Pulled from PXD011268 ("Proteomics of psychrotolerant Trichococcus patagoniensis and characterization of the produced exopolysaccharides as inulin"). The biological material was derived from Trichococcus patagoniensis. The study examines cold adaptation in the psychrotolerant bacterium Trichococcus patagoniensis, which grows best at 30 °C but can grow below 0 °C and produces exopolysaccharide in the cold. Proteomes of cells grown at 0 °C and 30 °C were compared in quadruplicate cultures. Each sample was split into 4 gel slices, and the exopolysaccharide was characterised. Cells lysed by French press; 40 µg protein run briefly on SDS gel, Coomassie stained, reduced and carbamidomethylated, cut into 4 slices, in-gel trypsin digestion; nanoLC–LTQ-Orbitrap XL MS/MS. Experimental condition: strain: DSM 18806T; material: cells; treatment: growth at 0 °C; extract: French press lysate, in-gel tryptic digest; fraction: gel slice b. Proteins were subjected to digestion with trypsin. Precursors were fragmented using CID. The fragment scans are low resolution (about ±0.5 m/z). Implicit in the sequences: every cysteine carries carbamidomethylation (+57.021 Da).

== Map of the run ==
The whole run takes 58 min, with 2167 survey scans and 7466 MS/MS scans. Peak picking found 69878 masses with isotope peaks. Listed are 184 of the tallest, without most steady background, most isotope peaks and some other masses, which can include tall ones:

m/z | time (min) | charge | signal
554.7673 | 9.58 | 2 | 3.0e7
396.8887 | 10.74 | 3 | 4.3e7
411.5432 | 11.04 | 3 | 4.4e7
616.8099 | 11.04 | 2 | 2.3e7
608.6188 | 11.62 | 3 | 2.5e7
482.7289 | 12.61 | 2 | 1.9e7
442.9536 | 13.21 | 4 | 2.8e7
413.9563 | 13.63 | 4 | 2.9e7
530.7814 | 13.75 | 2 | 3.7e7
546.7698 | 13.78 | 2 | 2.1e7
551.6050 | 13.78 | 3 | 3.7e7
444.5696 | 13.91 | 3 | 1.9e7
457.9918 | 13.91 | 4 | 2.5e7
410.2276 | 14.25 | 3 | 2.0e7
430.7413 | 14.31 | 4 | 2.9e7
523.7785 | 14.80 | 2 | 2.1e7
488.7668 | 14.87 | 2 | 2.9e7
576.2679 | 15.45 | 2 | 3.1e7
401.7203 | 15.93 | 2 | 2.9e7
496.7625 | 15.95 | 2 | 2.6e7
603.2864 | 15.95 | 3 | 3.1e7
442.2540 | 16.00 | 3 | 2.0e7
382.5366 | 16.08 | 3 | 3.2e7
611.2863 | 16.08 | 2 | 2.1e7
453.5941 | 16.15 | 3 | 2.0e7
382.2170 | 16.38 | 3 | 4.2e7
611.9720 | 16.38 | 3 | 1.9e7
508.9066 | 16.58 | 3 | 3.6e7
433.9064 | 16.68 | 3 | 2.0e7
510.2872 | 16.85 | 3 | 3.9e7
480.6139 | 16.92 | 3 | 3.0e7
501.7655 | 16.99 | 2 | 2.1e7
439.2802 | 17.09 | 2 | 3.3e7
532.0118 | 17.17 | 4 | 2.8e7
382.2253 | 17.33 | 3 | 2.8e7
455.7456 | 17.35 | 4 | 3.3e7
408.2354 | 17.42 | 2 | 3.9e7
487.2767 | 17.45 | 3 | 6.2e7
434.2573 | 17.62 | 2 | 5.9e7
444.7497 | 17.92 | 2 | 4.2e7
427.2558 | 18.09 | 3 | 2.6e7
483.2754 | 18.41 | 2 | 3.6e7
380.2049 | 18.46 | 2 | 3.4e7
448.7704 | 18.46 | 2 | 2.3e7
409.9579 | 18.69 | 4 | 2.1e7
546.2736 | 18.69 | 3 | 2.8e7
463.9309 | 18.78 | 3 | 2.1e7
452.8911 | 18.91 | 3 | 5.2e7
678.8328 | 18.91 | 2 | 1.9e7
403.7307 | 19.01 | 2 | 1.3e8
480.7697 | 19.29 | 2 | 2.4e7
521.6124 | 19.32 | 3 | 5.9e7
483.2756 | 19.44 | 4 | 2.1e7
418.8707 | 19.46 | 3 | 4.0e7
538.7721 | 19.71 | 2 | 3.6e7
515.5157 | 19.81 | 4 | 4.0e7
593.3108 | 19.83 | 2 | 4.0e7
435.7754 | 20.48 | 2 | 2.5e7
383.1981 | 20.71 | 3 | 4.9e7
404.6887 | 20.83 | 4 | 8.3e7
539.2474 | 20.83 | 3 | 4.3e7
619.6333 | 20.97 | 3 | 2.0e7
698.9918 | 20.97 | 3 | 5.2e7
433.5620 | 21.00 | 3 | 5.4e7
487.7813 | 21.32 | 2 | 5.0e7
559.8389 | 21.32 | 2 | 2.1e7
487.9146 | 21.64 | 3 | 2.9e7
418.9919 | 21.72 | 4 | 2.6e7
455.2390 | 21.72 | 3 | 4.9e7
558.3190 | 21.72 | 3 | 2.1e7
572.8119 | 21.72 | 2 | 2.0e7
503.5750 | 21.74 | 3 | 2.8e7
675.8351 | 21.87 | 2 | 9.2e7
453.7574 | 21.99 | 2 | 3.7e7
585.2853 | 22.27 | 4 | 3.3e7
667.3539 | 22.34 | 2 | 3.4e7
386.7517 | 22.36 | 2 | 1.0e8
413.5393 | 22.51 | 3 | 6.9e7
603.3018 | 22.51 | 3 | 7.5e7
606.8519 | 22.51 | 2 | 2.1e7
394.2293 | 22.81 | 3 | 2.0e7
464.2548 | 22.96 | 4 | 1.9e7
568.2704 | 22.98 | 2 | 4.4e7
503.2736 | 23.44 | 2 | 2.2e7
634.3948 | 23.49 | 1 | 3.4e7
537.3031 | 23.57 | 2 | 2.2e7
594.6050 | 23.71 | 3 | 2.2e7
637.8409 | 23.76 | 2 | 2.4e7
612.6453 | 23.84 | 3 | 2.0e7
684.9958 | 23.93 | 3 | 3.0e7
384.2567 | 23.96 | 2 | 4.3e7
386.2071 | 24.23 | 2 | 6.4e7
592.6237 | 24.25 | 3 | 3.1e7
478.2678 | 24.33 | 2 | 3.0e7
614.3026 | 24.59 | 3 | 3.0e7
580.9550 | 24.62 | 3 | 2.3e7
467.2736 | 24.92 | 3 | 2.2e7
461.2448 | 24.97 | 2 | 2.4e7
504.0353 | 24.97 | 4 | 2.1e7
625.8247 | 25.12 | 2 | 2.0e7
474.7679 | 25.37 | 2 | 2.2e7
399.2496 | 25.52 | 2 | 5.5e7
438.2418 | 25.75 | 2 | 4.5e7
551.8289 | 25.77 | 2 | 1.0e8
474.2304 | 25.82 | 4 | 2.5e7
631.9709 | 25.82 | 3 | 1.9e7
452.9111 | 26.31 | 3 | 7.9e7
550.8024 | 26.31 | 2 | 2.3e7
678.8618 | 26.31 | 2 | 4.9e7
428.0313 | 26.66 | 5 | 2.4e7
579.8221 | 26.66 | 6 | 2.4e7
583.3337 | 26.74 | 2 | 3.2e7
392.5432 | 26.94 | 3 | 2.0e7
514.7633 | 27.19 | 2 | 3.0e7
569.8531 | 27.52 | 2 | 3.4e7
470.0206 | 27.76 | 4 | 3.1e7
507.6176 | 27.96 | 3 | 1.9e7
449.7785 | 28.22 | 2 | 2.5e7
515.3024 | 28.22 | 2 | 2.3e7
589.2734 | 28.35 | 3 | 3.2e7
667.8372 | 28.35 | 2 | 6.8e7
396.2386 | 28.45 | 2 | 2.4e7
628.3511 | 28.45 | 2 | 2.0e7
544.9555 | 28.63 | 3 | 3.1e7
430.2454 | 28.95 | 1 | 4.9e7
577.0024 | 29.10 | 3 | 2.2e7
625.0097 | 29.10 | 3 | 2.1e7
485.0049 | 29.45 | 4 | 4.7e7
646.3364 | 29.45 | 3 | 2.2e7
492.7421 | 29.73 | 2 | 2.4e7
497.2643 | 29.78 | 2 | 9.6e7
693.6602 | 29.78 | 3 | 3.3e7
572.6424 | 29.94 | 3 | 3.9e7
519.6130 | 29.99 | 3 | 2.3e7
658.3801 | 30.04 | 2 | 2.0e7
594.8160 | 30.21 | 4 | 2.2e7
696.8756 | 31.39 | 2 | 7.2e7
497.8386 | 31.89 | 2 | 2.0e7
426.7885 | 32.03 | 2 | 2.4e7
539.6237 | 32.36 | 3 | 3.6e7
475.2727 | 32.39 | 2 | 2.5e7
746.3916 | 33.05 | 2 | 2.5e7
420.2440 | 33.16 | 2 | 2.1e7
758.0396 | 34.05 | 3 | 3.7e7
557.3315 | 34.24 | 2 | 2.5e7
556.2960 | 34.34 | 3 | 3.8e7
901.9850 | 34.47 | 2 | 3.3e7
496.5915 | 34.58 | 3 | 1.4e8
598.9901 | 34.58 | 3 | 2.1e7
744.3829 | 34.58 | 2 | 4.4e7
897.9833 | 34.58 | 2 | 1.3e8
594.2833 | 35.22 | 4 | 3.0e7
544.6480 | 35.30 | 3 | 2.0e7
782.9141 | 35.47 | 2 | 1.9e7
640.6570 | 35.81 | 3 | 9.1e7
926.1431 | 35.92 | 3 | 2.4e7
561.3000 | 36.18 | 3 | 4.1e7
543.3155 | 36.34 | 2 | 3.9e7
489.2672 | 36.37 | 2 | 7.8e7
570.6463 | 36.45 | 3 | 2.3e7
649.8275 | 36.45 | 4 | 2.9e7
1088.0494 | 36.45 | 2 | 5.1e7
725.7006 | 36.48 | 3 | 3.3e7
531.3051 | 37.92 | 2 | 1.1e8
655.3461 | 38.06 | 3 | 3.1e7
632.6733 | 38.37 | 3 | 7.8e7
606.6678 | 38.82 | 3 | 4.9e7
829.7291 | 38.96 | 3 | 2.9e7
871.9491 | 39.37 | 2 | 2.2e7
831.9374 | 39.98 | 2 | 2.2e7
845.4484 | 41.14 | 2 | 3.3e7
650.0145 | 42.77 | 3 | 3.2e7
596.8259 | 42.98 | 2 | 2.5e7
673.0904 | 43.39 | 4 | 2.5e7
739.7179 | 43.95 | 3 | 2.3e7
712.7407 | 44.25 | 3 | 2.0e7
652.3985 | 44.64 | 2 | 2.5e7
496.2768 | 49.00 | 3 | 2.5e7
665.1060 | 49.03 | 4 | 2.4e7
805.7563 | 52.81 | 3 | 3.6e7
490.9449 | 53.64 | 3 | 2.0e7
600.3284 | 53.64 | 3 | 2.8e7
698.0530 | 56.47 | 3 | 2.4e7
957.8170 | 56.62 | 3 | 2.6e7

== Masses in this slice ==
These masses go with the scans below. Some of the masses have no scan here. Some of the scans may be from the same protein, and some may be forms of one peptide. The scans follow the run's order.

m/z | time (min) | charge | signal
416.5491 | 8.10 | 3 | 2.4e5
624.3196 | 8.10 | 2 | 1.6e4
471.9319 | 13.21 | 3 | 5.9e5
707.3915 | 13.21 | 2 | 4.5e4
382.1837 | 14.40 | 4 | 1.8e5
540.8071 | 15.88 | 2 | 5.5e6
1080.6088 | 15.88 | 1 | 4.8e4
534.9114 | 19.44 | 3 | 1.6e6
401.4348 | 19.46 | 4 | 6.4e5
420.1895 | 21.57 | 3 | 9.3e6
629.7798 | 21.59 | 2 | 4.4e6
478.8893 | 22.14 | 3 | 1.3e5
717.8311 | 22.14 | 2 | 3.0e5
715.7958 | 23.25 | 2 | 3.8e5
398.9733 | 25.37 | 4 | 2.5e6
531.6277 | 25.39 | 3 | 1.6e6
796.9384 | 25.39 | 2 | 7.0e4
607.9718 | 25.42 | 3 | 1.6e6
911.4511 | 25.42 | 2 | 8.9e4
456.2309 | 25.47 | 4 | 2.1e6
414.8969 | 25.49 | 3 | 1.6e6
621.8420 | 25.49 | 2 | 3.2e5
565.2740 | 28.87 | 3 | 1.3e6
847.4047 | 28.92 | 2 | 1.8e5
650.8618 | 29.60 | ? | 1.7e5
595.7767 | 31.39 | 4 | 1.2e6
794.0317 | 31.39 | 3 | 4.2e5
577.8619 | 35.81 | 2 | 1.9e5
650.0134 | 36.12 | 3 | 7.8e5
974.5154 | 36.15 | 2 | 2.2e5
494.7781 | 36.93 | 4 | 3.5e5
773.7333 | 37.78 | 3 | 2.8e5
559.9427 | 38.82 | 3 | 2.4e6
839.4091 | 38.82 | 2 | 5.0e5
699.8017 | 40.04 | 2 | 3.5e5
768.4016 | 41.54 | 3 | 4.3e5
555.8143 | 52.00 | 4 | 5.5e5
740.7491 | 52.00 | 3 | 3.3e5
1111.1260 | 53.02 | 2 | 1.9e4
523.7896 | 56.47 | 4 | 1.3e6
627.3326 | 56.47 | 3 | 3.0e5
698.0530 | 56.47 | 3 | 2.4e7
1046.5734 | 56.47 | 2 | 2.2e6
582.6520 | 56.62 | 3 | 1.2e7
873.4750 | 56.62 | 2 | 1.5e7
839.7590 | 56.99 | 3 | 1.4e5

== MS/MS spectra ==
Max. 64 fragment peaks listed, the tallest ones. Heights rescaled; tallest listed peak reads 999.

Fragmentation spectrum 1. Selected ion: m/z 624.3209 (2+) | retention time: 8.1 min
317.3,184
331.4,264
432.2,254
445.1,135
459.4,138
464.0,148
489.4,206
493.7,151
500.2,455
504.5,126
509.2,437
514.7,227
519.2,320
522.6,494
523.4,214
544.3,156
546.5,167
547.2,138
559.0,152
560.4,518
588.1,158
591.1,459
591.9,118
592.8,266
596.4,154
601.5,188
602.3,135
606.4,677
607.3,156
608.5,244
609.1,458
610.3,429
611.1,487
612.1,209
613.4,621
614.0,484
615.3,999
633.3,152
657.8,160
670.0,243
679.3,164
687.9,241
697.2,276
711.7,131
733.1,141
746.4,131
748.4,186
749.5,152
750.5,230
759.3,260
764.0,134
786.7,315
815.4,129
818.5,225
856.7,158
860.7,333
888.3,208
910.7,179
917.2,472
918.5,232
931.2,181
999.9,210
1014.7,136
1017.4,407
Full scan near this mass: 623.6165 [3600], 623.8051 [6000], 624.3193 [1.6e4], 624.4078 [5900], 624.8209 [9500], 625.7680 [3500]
Peaks accounted for: y4 432.2; y9(2+) 509.2; y10(2+) 559.0; y5 560.4; precursor-H2O(2+) 615.3; y7 759.3; y8 888.3; b8 917.2; y9 1017.4
Ranking:
  MVEEAQKTPSK (high, 99%)
Protein: Cd2+/Zn2+-exporting ATPase (C8U37_105125, A0A2T5IN32)

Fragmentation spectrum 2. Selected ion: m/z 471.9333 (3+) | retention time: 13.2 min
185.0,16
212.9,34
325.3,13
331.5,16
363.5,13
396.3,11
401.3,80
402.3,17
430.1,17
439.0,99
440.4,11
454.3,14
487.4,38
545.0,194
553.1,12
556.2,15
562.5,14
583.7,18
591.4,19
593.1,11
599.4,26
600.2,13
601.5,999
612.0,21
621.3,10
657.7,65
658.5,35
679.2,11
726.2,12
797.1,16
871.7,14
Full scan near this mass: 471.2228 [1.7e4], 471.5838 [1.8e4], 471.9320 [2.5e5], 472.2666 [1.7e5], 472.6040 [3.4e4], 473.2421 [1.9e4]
Peaks accounted for: b2 212.9; y10(3+) 401.3; y11(3+) 439.0; y8(2+) 487.4; y9(2+) 545.0; y10(2+) 601.5; y11(2+) 657.7
Ranking:
  VLIDDKAQAERR (high, 99%)
Protein: DNA topoisomerase 4 subunit B (parE, A0A2T5IKV5)

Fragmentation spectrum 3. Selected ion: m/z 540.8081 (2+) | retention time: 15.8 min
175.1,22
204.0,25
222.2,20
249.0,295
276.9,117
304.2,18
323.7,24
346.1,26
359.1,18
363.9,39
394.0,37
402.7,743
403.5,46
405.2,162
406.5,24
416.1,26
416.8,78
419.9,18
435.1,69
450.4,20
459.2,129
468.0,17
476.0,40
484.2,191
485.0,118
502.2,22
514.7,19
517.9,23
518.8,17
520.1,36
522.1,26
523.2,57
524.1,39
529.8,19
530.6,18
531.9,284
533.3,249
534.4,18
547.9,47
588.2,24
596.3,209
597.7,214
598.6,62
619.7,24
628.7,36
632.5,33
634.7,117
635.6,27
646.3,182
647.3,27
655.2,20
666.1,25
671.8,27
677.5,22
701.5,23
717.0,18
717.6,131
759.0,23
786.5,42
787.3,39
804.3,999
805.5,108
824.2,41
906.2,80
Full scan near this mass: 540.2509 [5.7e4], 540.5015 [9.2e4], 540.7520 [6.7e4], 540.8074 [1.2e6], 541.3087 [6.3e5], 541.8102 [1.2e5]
Peaks accounted for: y1 175.1; a2 249.0; b2 276.9; y5(2+) 323.7; b3-H2O 346.1; b3 363.9; y7(2+) 402.7; y3 405.2; b4 435.1; y8(2+) 459.2; precursor-H2O(2+) 531.9; y4 533.3; y4 isotope 534.4; y5 646.3; y5 isotope 647.3; y7-H2O 786.5; y7 804.3; b8 906.2
Ranking:
  YISALKTER (high, 99%)
Protein: 6-phosphogluconate dehydrogenase, decarboxylating (C8U37_10721, A0A2T5ILF1)

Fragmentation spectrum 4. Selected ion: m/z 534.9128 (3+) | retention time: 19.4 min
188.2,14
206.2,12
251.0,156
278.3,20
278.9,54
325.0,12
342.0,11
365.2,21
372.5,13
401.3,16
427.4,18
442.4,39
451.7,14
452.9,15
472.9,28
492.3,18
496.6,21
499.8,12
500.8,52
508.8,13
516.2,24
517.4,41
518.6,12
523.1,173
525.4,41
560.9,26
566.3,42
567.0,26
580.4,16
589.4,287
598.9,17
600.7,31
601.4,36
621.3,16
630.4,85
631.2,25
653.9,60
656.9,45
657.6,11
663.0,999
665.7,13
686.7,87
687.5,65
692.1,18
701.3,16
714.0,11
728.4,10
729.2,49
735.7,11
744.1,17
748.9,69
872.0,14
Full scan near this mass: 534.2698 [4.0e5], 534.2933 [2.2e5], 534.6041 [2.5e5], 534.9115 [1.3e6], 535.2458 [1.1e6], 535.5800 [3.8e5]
Peaks accounted for: a2 251.0; b2 278.9; y8-H2O(2+) 516.2; y8(2+) 525.4; y9(2+) 560.9; y10(2+) 589.4; y5-H2O 630.4; y11-H2O(2+) 653.9; y11(2+) 663.0
Ranking:
  DYFGAHTYERTDK (high, 99%)
Protein: 6-phosphogluconate dehydrogenase, decarboxylating (C8U37_10721, A0A2T5ILF1)

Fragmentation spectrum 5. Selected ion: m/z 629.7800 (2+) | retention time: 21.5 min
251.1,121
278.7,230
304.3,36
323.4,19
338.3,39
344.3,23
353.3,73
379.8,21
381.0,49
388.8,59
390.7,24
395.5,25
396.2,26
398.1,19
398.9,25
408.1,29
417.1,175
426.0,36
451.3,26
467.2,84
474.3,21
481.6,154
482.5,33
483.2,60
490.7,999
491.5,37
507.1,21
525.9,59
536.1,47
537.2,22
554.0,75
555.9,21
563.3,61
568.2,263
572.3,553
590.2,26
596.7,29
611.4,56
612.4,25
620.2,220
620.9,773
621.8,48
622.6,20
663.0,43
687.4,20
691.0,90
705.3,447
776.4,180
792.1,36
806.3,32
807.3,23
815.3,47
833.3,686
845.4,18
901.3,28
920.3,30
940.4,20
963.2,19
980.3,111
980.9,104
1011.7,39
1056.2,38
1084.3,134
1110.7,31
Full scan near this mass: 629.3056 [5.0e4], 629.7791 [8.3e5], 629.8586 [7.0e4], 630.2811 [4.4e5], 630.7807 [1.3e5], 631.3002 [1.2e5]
Relative to scan 4, the neutral mass is about 344.17 Da lighter. The peaks in common include that scan's b2. Shifted by that mass, divided by the ion's charge: scan 4's y8(2+) to 353.3 (y5(2+) here), y10(2+) to 417.1 (y7(2+) here), y11(2+) to 490.7 (y8(2+) here).
Peaks accounted for: a2 251.1; b2 278.7; y2 304.3; y5(2+) 353.3; a3 398.1; b3-H2O 408.1; y7(2+) 417.1; b3 426.0; y3 467.2; y8-H2O(2+) 481.6; b4 483.2; y8(2+) 490.7; b5-H2O 536.1; b5-H2O isotope 537.2; b5 554.0; y4 568.2; y9(2+) 572.3; precursor-H2O(2+) 620.9; b6 691.0; y5 705.3; y6 776.4; b7 792.1; y7-H2O 815.3; y7 833.3; y8 980.3; b9 1084.3
Ranking:
  DYFGAHTYER (high, 99%)
Protein: 6-phosphogluconate dehydrogenase, decarboxylating (C8U37_10721, A0A2T5ILF1)

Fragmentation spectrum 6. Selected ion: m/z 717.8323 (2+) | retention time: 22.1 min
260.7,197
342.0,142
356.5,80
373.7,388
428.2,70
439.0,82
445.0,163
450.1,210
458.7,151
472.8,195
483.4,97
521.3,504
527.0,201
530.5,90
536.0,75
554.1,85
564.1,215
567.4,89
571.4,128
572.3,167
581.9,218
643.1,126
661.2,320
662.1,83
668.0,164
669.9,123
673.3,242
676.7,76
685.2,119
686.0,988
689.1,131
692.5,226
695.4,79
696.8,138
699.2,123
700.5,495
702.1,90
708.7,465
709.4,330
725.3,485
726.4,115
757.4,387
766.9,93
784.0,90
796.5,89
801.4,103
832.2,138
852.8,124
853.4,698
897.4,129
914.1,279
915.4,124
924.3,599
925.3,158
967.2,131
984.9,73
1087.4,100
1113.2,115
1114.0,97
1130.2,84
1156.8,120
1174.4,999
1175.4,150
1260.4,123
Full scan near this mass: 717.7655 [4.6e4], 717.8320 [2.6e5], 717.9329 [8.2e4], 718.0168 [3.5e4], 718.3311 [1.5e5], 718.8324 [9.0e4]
Peaks accounted for: y3 450.1; y4 521.3; a5 554.1; b5-H2O 564.1; b5 581.9; y11(2+) 661.2; y5 668.0; precursor-H2O(2+) 708.7; y6 725.3; y6 isotope 726.4; y7 853.4; b8 914.1; y8 924.3; y8 isotope 925.3; b9-H2O 967.2; y9 1087.4; b10 1113.2; y10 1174.4; y10 isotope 1175.4; b11 1260.4
Ranking:
  IM(ox)SYAQGFAQM(ox)R (high, 99%)
Protein: 6-phosphogluconate dehydrogenase, decarboxylating (C8U37_10721, A0A2T5ILF1)

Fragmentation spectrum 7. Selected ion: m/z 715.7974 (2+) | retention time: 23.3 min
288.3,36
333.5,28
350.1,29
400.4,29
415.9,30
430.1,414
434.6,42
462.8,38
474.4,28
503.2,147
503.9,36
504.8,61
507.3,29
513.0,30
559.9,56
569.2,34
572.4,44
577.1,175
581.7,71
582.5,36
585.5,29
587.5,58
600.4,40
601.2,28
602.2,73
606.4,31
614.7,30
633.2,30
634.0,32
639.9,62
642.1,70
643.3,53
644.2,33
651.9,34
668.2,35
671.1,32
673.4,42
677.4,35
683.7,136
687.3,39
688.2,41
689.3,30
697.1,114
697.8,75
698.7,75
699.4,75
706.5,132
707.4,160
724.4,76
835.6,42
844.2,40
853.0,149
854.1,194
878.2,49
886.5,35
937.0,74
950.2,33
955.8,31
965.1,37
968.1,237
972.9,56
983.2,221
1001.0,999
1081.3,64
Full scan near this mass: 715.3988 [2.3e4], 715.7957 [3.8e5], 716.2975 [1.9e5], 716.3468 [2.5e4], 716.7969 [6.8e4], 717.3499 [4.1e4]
Peaks accounted for: y4 430.1; y5 577.1; precursor-H2O(2+) 706.5; y7 853.0; b7 854.1; y8-H2O 950.2; y8 968.1; b8-H2O 983.2; b8 1001.0; y9 1081.3
Ranking:
  SDM(ox)IDEFM(ox)PKGE (high, 99%)
Protein: V-type ATP synthase beta chain (atpB, A0A2T5IRH0)

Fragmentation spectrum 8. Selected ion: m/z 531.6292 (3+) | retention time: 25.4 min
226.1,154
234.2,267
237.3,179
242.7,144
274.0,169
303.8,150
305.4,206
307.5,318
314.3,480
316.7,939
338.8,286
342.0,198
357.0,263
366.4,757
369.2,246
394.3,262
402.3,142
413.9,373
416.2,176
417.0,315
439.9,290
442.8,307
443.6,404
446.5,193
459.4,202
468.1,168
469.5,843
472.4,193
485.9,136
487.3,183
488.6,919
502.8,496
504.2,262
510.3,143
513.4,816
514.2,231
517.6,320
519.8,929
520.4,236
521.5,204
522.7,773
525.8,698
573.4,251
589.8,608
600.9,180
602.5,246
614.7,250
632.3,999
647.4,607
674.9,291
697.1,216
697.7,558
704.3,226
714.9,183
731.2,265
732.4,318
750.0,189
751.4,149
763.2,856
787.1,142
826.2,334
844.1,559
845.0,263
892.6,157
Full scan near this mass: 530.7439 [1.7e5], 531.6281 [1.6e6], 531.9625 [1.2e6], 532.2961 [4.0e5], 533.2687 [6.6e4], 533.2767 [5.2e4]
Peaks accounted for: y6(2+) 366.4; y3 416.2; y7(2+) 439.9; y10(2+) or b11(2+) 589.8; y5 632.3; y11(2+) 647.4; y12(2+) 704.3; y13(2+) 732.4
Ranking:
  EGLDKATFVESIRK (high, 99%)
Protein: 6-phosphogluconate dehydrogenase, decarboxylating (C8U37_10721, A0A2T5ILF1)

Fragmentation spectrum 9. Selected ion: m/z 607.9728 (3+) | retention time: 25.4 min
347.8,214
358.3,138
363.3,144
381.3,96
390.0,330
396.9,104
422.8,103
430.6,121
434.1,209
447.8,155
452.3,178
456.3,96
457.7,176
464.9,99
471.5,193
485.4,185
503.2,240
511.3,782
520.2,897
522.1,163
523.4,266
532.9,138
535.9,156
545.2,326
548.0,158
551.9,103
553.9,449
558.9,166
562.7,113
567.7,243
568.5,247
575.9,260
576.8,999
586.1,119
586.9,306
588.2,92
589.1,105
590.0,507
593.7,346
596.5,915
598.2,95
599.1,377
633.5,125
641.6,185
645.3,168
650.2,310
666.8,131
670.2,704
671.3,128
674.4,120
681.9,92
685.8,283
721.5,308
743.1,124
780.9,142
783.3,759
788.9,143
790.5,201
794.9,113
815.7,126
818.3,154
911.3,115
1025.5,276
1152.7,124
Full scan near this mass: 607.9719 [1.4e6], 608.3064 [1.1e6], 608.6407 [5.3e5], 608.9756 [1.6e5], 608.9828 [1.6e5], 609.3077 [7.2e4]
Peaks accounted for: y3 or b3 381.3; y4 or b4 452.3; y8(2+) or b8(2+) 456.3; b9-H2O(2+) 511.3; b9(2+) 520.2; y5 523.4; b10(2+) 576.8; y10(2+) 586.9; b6 or b11(2+) 650.2; y6 670.2; y6 isotope 671.3; y12(2+) or b12(2+) 685.8; y13(2+) or b13(2+) 721.5; y7 783.3; b8 or y8 911.3; y9 1025.5
Ranking:
  KDHAPTM(ox)NQLFAAYAK (high, 98%)
Protein: V-type ATP synthase beta chain (atpB, A0A2T5IRH0)

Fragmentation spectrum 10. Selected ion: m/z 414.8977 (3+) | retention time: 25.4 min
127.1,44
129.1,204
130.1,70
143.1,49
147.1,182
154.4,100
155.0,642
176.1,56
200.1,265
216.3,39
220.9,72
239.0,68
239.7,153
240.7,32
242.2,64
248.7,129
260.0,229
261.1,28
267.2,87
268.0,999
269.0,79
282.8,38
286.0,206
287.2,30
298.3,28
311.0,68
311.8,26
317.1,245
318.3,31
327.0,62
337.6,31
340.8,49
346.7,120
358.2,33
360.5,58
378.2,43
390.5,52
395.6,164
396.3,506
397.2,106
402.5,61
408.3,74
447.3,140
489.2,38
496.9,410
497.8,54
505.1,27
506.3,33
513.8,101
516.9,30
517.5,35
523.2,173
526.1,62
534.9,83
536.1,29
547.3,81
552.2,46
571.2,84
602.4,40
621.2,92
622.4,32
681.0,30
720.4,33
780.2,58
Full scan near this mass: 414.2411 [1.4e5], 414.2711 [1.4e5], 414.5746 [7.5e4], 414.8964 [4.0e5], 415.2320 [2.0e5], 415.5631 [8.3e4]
Peaks accounted for: y1-H2O 129.1; y1 147.1; a3 317.1; y8(2+) 513.8; y4 523.2; y9(2+) 571.2; b5 621.2; b6 720.4
Ranking:
  TDKLYVQFTK (high, 99%)
Protein: V-type ATP synthase beta chain (atpB, A0A2T5IRH0)

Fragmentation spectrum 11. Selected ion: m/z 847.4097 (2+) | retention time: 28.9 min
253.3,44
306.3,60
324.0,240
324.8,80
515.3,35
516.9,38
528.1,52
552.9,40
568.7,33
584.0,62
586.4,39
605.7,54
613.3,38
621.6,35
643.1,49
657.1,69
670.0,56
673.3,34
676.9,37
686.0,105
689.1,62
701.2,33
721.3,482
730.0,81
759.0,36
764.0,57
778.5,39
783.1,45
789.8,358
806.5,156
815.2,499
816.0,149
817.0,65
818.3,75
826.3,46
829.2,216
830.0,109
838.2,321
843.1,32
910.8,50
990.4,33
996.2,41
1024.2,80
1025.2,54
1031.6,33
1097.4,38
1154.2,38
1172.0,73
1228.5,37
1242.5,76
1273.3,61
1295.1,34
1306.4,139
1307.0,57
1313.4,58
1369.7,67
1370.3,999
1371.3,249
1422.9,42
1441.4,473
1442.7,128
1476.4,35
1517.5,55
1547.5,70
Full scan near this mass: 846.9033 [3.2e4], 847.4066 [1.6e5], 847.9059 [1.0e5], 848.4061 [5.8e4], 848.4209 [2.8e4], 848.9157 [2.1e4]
Peaks accounted for: b3 324.0; y6 670.0; y12(2+) 686.0; y13(2+) 721.3; y14(2+) 789.8; precursor-H2O(2+) 838.2; b9 1024.2; b9 isotope 1025.2; b11 1242.5; y11 1273.3; b12 1313.4; y12 1370.3; y12 isotope 1371.3; y13 1441.4; b13 1476.4; b14 1547.5
Ranking:
  DHAPTM(ox)NQLFAAYAK (high, 99%)
Protein: V-type ATP synthase beta chain (atpB, A0A2T5IRH0)

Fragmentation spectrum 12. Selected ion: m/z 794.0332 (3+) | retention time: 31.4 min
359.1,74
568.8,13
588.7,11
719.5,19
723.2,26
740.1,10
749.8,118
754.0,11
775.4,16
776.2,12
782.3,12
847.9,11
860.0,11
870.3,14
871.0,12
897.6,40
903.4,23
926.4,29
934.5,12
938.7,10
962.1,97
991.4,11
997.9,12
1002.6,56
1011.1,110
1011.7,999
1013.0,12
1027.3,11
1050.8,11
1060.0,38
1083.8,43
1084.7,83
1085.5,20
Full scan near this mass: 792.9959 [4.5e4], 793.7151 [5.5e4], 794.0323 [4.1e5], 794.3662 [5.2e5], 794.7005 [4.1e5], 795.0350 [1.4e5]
Peaks accounted for: y3 359.1; b7 723.2; b19(3+) 749.8; b15(2+) 897.6; y8-NH3 926.4; b16(2+) 962.1; b17-H2O(2+) 1002.6; b17(2+) 1011.7; b18(2+) 1060.0
Ranking:
  TDKAGSYHFEWDKEVEVPQD (fairly high, 90%)
Protein: 6-phosphogluconate dehydrogenase, decarboxylating (C8U37_10721, A0A2T5ILF1)

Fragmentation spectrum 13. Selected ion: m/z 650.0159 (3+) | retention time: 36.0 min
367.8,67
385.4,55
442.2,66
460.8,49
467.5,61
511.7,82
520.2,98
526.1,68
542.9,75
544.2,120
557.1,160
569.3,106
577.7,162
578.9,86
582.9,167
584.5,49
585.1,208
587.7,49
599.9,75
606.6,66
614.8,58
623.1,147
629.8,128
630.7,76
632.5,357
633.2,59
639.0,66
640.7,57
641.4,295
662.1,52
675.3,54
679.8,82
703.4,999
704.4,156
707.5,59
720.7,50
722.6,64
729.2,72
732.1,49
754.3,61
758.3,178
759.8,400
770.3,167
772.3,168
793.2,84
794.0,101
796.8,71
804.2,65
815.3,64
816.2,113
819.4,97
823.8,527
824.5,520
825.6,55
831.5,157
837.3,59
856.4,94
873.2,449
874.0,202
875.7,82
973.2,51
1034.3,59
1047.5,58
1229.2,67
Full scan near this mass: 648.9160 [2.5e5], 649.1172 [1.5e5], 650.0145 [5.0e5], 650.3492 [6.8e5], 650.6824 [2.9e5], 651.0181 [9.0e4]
Peaks accounted for: y16(3+) 582.9; y12(2+) 629.8; y13(2+) 703.4; y14(2+) 759.8; b7 819.4; y15(2+) 823.8; y7 831.5; y16(2+) 873.2
Ranking:
  AMVQIFEGPSGINIKDTK (high, 99%)
Protein: V-type ATP synthase beta chain (atpB, A0A2T5IRH0)

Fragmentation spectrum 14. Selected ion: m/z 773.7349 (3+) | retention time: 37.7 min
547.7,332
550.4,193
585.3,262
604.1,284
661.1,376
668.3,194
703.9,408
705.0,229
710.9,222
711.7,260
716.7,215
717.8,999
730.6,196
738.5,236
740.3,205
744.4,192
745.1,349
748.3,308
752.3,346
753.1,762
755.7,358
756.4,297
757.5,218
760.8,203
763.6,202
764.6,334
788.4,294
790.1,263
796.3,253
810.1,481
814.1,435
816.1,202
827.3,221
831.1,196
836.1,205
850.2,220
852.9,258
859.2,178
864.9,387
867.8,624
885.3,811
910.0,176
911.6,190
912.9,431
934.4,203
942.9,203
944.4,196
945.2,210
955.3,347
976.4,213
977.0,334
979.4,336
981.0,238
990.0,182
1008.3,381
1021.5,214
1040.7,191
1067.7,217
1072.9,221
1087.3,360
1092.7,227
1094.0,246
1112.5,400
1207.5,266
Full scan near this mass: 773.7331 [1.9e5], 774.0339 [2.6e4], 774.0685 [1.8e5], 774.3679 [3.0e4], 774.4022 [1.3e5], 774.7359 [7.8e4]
Peaks accounted for: b10(2+) 547.7; y5 585.3; b12(2+) 661.1; b13(2+) 717.8; y7-H2O 796.3; y14(2+) or b15(2+) 810.1; y7 814.1; b16(2+) 867.8; y8 885.3; b19(2+) 1008.3; b20(2+) 1072.9; y10 1112.5; b11 1207.5
Ranking:
  TGAIDRSVM(ox)FINLANDPAIER (high, 99%)
Protein: V-type ATP synthase beta chain (atpB, A0A2T5IRH0)

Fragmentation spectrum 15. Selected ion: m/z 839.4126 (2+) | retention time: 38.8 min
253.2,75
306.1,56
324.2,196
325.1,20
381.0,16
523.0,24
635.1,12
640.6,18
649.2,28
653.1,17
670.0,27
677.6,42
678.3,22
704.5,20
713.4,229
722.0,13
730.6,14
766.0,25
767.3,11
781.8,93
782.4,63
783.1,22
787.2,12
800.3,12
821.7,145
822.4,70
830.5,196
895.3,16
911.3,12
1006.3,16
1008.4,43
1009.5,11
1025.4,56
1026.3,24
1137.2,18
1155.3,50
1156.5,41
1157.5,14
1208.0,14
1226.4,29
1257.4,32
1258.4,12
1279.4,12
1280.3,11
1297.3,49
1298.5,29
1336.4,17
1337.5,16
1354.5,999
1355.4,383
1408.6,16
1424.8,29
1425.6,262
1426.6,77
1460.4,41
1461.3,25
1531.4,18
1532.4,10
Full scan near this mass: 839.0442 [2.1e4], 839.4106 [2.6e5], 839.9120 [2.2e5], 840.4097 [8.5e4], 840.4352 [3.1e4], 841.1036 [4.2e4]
Against scan 11, this peptide measures about 15.99 Da lighter. The peaks in common include scan 11's b3 and y6. Shifted by that mass: scan 11's b11 to 1226.4, b12 to 1297.3, b13 to 1460.4, y11 to 1257.4, y12 to 1354.5.
Peaks accounted for: b3-H2O 306.1; b3 324.2; y5 523.0; b12(2+) 649.2; y6 670.0; y12(2+) 677.6; y13-H2O(2+) 704.5; y13(2+) 713.4; y14(2+) 781.8; y7 783.1; precursor-H2O(2+) 830.5; y9 1025.4; y9 isotope 1026.3; b10 1155.3; b11 1226.4; y11 1257.4; y11 isotope 1258.4; b12 1297.3; b12 isotope 1298.5; y12 1354.5; y12 isotope 1355.4; y13 1425.6; y13 isotope 1426.6; b13 1460.4; b13 isotope 1461.3
Ranking:
  DHAPTMNQLFAAYAK (high, 99%)
Protein: V-type ATP synthase beta chain (atpB, A0A2T5IRH0)

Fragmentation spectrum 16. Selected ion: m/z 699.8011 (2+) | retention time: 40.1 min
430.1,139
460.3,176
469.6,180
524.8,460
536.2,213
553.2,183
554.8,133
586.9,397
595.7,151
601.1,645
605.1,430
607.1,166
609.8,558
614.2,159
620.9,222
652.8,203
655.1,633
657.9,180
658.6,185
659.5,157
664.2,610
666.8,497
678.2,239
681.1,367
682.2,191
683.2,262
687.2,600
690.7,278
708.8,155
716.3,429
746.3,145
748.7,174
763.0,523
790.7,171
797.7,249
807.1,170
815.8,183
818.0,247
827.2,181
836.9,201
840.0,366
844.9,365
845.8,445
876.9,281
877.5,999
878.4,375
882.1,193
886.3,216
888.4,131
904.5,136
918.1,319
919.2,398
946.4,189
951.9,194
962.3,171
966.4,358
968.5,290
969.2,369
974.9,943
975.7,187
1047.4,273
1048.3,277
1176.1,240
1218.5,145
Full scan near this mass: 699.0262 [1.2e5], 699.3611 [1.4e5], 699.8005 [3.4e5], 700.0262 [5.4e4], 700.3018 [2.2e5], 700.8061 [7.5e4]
Peaks accounted for: y4 430.1; precursor-H2O(2+) 690.7; b8 969.2
Ranking:
  SDMIDEFMPKGE (fairly high, 90%)
Protein: V-type ATP synthase beta chain (atpB, A0A2T5IRH0)

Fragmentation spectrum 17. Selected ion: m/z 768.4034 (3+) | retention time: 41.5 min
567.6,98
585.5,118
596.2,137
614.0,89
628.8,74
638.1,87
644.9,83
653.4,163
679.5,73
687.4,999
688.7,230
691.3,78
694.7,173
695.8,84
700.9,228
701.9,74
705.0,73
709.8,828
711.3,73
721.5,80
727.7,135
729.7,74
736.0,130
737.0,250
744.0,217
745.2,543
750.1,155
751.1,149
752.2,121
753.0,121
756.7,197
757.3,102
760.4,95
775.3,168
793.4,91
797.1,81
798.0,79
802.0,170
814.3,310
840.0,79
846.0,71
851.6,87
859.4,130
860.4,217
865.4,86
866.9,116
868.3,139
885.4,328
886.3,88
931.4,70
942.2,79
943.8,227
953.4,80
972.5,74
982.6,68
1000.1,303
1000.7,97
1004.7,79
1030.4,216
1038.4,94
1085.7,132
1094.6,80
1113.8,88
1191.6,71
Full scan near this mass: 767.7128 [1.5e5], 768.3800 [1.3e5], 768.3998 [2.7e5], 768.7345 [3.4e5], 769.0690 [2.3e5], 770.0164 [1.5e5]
Compared with scan 14, the neutral mass is about 15.99 Da lighter. The peaks in common include that scan's y7 and y8. Moved by the same mass, divided by the ion's charge: scan 14's b11 to 1191.6, b12(2+) to 653.4, b13(2+) to 709.8, b19(2+) to 1000.7.
Peaks accounted for: b11(2+) or b6-H2O 596.2; b6 614.0; b12(2+) 653.4; b13(2+) 709.8; b14(2+) 745.2; y14(2+) 802.0; y7 814.3; y8-NH3 868.3; y8 885.4; y8 isotope 886.3; b9 931.4; b18(2+) 943.8; b19(2+) 1000.7; b11 1191.6
Ranking:
  TGAIDRSVMFINLANDPAIER (high, 99%)
Protein: V-type ATP synthase beta chain (atpB, A0A2T5IRH0)

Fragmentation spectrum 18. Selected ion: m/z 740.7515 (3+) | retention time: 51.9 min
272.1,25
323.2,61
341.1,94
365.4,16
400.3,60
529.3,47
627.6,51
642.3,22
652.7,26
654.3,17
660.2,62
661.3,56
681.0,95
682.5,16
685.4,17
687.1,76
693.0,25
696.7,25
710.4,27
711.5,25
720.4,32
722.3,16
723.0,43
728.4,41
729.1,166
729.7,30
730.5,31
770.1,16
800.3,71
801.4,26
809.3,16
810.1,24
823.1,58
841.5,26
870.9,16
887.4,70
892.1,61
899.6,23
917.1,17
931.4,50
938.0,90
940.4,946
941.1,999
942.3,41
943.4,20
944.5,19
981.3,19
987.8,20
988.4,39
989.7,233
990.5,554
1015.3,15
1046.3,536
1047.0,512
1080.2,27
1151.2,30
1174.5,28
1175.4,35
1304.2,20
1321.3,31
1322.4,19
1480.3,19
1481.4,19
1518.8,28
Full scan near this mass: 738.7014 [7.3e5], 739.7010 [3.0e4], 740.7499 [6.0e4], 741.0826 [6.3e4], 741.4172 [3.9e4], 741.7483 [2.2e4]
Peaks accounted for: y2 272.1; b3-H2O 323.2; b3 341.1; y4 529.3; y5 642.3; y6 729.1; y7 800.3; y7 isotope 801.4; y14(2+) 841.5; y15(2+) 892.1; y16-H2O(2+) 931.4; y16(2+) 940.4; y17(2+) 990.5; y18(2+) or y9 1046.3; b10 1174.5; y10 1175.4; y13 1518.8
Ranking:
  KLVPTYTIEEFVASLEKPR (high, 99%)
Protein: 6-phosphogluconate dehydrogenase, decarboxylating (C8U37_10721, A0A2T5ILF1)

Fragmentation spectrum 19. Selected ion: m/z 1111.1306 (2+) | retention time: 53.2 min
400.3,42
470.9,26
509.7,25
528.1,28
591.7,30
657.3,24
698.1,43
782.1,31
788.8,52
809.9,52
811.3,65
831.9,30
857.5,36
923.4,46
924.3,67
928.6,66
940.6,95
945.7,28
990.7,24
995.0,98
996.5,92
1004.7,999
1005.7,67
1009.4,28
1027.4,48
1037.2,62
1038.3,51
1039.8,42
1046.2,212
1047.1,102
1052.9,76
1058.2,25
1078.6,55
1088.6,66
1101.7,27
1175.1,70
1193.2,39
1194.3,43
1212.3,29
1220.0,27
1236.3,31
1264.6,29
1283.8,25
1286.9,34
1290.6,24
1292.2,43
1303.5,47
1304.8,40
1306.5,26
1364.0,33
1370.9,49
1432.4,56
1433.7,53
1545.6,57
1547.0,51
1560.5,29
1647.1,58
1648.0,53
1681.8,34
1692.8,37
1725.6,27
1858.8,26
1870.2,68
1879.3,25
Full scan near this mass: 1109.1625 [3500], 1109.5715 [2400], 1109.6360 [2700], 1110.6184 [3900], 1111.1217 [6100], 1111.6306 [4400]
Peaks accounted for: y3 400.3; y7 857.5; y8 928.6; y17(2+) 1004.7; precursor-H2O(2+) 1101.7; y14 1647.1; y14 isotope 1648.0; b15 1692.8
Ranking:
  LVPTYTIEEFVASLEKPRK picked at isotope +1 (high, 99%)
Protein: 6-phosphogluconate dehydrogenase, decarboxylating (C8U37_10721, A0A2T5ILF1)

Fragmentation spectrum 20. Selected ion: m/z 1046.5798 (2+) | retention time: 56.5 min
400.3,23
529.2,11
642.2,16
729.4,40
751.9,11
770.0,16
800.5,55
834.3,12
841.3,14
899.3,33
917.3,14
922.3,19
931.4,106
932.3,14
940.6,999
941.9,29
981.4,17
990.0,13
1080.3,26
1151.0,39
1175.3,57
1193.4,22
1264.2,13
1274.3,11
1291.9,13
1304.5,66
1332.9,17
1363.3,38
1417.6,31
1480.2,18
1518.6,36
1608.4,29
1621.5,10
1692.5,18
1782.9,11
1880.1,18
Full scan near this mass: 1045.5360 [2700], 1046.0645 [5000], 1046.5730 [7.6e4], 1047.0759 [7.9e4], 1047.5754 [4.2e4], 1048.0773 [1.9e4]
Relative to scan 18, this peptide measures about 128.09 Da lighter. Recurring here: scan 18's y4, y5, y6, y7, y13 and y16(2+).
Peaks accounted for: y3 400.3; y4 529.2; y5 642.2; y6 729.4; y7 800.5; b8 917.3; y16-H2O(2+) 931.4; y16(2+) 940.6; b10 1193.4; y11 1304.5; b12 1363.3; y12 1417.6; y13 1518.6
Ranking:
  LVPTYTIEEFVASLEKPR (high, 99%)
Protein: 6-phosphogluconate dehydrogenase, decarboxylating (C8U37_10721, A0A2T5ILF1)

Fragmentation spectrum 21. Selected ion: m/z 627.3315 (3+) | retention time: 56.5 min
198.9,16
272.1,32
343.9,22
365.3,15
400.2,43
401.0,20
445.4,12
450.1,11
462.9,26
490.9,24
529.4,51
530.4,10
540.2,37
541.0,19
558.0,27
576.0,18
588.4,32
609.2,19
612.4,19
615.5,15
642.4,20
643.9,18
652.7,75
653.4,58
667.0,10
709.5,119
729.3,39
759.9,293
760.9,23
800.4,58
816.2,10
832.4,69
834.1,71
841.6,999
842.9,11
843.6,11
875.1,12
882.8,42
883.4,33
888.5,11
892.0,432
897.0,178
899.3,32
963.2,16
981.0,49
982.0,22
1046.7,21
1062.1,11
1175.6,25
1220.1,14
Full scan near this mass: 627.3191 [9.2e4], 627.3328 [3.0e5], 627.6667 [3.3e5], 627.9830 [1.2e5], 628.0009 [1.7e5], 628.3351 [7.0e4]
Against scan 20, this peptide measures about 212.17 Da lighter. The two peak together, so the shorter may have broken off the longer in the ion source. Shared peaks include scan 20's y3, y4, y5, y6 and y7.
Peaks accounted for: y2 272.1; y3 400.2; y4 529.4; y4 isotope 530.4; y10(2+) 588.4; y5 642.4; y11(2+) 652.7; y12(2+) 709.5; y6 729.3; y13(2+) 759.9; y7 800.4; y14-H2O(2+) 832.4; y14(2+) 841.6; y15(2+) 892.0; y8 899.3; y9 1046.7; y10 1175.6
Ranking:
  PTYTIEEFVASLEKPR (high, 99%)
Protein: 6-phosphogluconate dehydrogenase, decarboxylating (C8U37_10721, A0A2T5ILF1)

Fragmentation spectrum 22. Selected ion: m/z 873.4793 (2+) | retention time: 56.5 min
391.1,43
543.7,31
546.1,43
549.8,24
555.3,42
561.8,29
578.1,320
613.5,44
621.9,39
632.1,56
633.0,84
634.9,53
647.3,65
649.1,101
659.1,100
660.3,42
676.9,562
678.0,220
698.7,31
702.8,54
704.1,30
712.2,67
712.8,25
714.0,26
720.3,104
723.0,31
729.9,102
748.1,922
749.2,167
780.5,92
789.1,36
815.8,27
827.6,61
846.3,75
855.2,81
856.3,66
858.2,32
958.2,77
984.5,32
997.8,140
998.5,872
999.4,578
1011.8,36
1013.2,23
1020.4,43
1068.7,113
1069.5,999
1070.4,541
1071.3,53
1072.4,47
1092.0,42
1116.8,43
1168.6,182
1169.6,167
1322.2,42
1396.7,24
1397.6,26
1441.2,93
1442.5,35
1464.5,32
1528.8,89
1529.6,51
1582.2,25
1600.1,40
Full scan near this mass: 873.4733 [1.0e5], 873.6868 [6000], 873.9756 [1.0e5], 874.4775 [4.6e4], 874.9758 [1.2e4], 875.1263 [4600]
Peaks accounted for: y5 546.1; b5 578.1; a6 649.1; b6-H2O 659.1; b6-H2O isotope 660.3; b6 676.9; b6 isotope 678.0; y13(2+) 698.7; a7 720.3; b7 748.1; b7 isotope 749.2; y14(2+) 780.5; b9 958.2; y9 998.5; y9 isotope 999.4; y10 1069.5; y10 isotope 1070.4; y11 1168.6; y11 isotope 1169.6; y13 1396.7; y13 isotope 1397.6; b14 1528.8; b14 isotope 1529.6
Ranking:
  DAYDLVAPILEQISAK (high, 99%)
Protein: 6-phosphogluconate dehydrogenase, decarboxylating (C8U37_10721, A0A2T5ILF1)

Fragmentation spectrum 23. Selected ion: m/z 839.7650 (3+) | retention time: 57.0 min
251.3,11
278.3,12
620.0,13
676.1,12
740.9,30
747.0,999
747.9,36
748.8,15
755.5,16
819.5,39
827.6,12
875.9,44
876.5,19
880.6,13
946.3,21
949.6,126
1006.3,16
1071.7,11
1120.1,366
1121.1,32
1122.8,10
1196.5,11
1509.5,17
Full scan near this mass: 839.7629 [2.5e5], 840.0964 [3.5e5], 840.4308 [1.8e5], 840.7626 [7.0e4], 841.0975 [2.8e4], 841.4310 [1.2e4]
Peaks accounted for: y20-H2O(3+) 740.9; y20(3+) 747.0; y15(2+) 819.5; y16(2+) 875.9; y17(2+) 949.6; y20(2+) 1120.1
Ranking:
  DYPDEFIQTGISAIDHLNTLVR (fairly high, 90%)
Protein: V-type ATP synthase beta chain (atpB, A0A2T5IRH0)

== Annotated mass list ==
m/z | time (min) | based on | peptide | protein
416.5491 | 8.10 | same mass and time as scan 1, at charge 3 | MVEEAQKTPSK | Cd2+/Zn2+-exporting ATPase (A0A2T5IN32)
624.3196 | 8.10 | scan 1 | MVEEAQKTPSK | Cd2+/Zn2+-exporting ATPase (A0A2T5IN32)
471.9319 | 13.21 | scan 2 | VLIDDKAQAERR | parE
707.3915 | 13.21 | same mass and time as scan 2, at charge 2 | VLIDDKAQAERR | parE
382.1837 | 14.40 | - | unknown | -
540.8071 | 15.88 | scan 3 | YISALKTER | 6-phosphogluconate dehydrogenase, decarboxylating (A0A2T5ILF1)
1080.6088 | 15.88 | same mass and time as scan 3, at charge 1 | YISALKTER | 6-phosphogluconate dehydrogenase, decarboxylating (A0A2T5ILF1)
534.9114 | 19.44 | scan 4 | DYFGAHTYERTDK | 6-phosphogluconate dehydrogenase, decarboxylating (A0A2T5ILF1)
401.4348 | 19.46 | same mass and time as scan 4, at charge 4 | DYFGAHTYERTDK | 6-phosphogluconate dehydrogenase, decarboxylating (A0A2T5ILF1)
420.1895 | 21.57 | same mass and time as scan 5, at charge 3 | DYFGAHTYER | 6-phosphogluconate dehydrogenase, decarboxylating (A0A2T5ILF1)
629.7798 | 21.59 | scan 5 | DYFGAHTYER | 6-phosphogluconate dehydrogenase, decarboxylating (A0A2T5ILF1)
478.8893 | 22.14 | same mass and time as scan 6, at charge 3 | IM(ox)SYAQGFAQM(ox)R | 6-phosphogluconate dehydrogenase, decarboxylating (A0A2T5ILF1)
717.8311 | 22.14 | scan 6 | IM(ox)SYAQGFAQM(ox)R | 6-phosphogluconate dehydrogenase, decarboxylating (A0A2T5ILF1)
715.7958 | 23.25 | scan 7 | SDM(ox)IDEFM(ox)PKGE | atpB
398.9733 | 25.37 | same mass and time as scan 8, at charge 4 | EGLDKATFVESIRK | 6-phosphogluconate dehydrogenase, decarboxylating (A0A2T5ILF1)
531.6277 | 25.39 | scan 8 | EGLDKATFVESIRK | 6-phosphogluconate dehydrogenase, decarboxylating (A0A2T5ILF1)
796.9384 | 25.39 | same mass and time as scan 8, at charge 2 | EGLDKATFVESIRK | 6-phosphogluconate dehydrogenase, decarboxylating (A0A2T5ILF1)
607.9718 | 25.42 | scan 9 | KDHAPTM(ox)NQLFAAYAK | atpB
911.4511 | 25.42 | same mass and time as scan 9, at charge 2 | KDHAPTM(ox)NQLFAAYAK | atpB
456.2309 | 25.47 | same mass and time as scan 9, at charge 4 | KDHAPTM(ox)NQLFAAYAK | atpB
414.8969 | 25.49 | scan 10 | TDKLYVQFTK | atpB
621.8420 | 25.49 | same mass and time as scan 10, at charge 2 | TDKLYVQFTK | atpB
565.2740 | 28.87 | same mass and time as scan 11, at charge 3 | DHAPTM(ox)NQLFAAYAK | atpB
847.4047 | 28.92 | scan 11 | DHAPTM(ox)NQLFAAYAK | atpB
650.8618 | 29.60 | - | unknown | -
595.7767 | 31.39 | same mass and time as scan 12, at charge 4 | TDKAGSYHFEWDKEVEVPQD | 6-phosphogluconate dehydrogenase, decarboxylating (A0A2T5ILF1)
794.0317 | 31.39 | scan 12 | TDKAGSYHFEWDKEVEVPQD | 6-phosphogluconate dehydrogenase, decarboxylating (A0A2T5ILF1)
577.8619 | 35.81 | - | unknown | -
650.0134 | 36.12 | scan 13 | AMVQIFEGPSGINIKDTK | atpB
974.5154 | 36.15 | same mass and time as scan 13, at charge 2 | AMVQIFEGPSGINIKDTK | atpB
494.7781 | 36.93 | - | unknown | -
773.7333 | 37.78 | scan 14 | TGAIDRSVM(ox)FINLANDPAIER | atpB
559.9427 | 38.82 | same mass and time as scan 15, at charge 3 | DHAPTMNQLFAAYAK | atpB
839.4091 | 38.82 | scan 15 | DHAPTMNQLFAAYAK | atpB
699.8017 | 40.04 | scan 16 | SDMIDEFMPKGE | atpB
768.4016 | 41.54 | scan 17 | TGAIDRSVMFINLANDPAIER | atpB
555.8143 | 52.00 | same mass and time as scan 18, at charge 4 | KLVPTYTIEEFVASLEKPR | 6-phosphogluconate dehydrogenase, decarboxylating (A0A2T5ILF1)
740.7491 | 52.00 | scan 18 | KLVPTYTIEEFVASLEKPR | 6-phosphogluconate dehydrogenase, decarboxylating (A0A2T5ILF1)
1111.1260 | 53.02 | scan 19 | LVPTYTIEEFVASLEKPRK picked at isotope +1 | 6-phosphogluconate dehydrogenase, decarboxylating (A0A2T5ILF1)
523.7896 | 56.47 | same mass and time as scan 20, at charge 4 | LVPTYTIEEFVASLEKPR | 6-phosphogluconate dehydrogenase, decarboxylating (A0A2T5ILF1)
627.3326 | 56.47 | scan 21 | PTYTIEEFVASLEKPR | 6-phosphogluconate dehydrogenase, decarboxylating (A0A2T5ILF1)
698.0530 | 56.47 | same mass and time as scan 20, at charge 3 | LVPTYTIEEFVASLEKPR | 6-phosphogluconate dehydrogenase, decarboxylating (A0A2T5ILF1)
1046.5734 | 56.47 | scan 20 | LVPTYTIEEFVASLEKPR | 6-phosphogluconate dehydrogenase, decarboxylating (A0A2T5ILF1)
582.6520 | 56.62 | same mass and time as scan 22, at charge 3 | DAYDLVAPILEQISAK | 6-phosphogluconate dehydrogenase, decarboxylating (A0A2T5ILF1)
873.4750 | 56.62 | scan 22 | DAYDLVAPILEQISAK | 6-phosphogluconate dehydrogenase, decarboxylating (A0A2T5ILF1)
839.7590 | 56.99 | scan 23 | DYPDEFIQTGISAIDHLNTLVR | atpB

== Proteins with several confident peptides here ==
- Scans 3, 4, 5, 6, 8, 12, 18, 19, 20, 21 and 22: 11 peptides of 6-phosphogluconate dehydrogenase, decarboxylating (C8U37_10721, A0A2T5ILF1). These scans cover residues 50-69, 147-162, 289-297, 313-326, 333-344 and 449-478 of its 478 residues.
- Scans 7, 9, 10, 11, 13, 14, 15, 16, 17 and 23: 7 peptides of V-type ATP synthase beta chain (atpB, A0A2T5IRH0). These scans cover residues 52-69, 122-143, 201-221, 363-378, 397-406 and 447-458 of its 458 residues.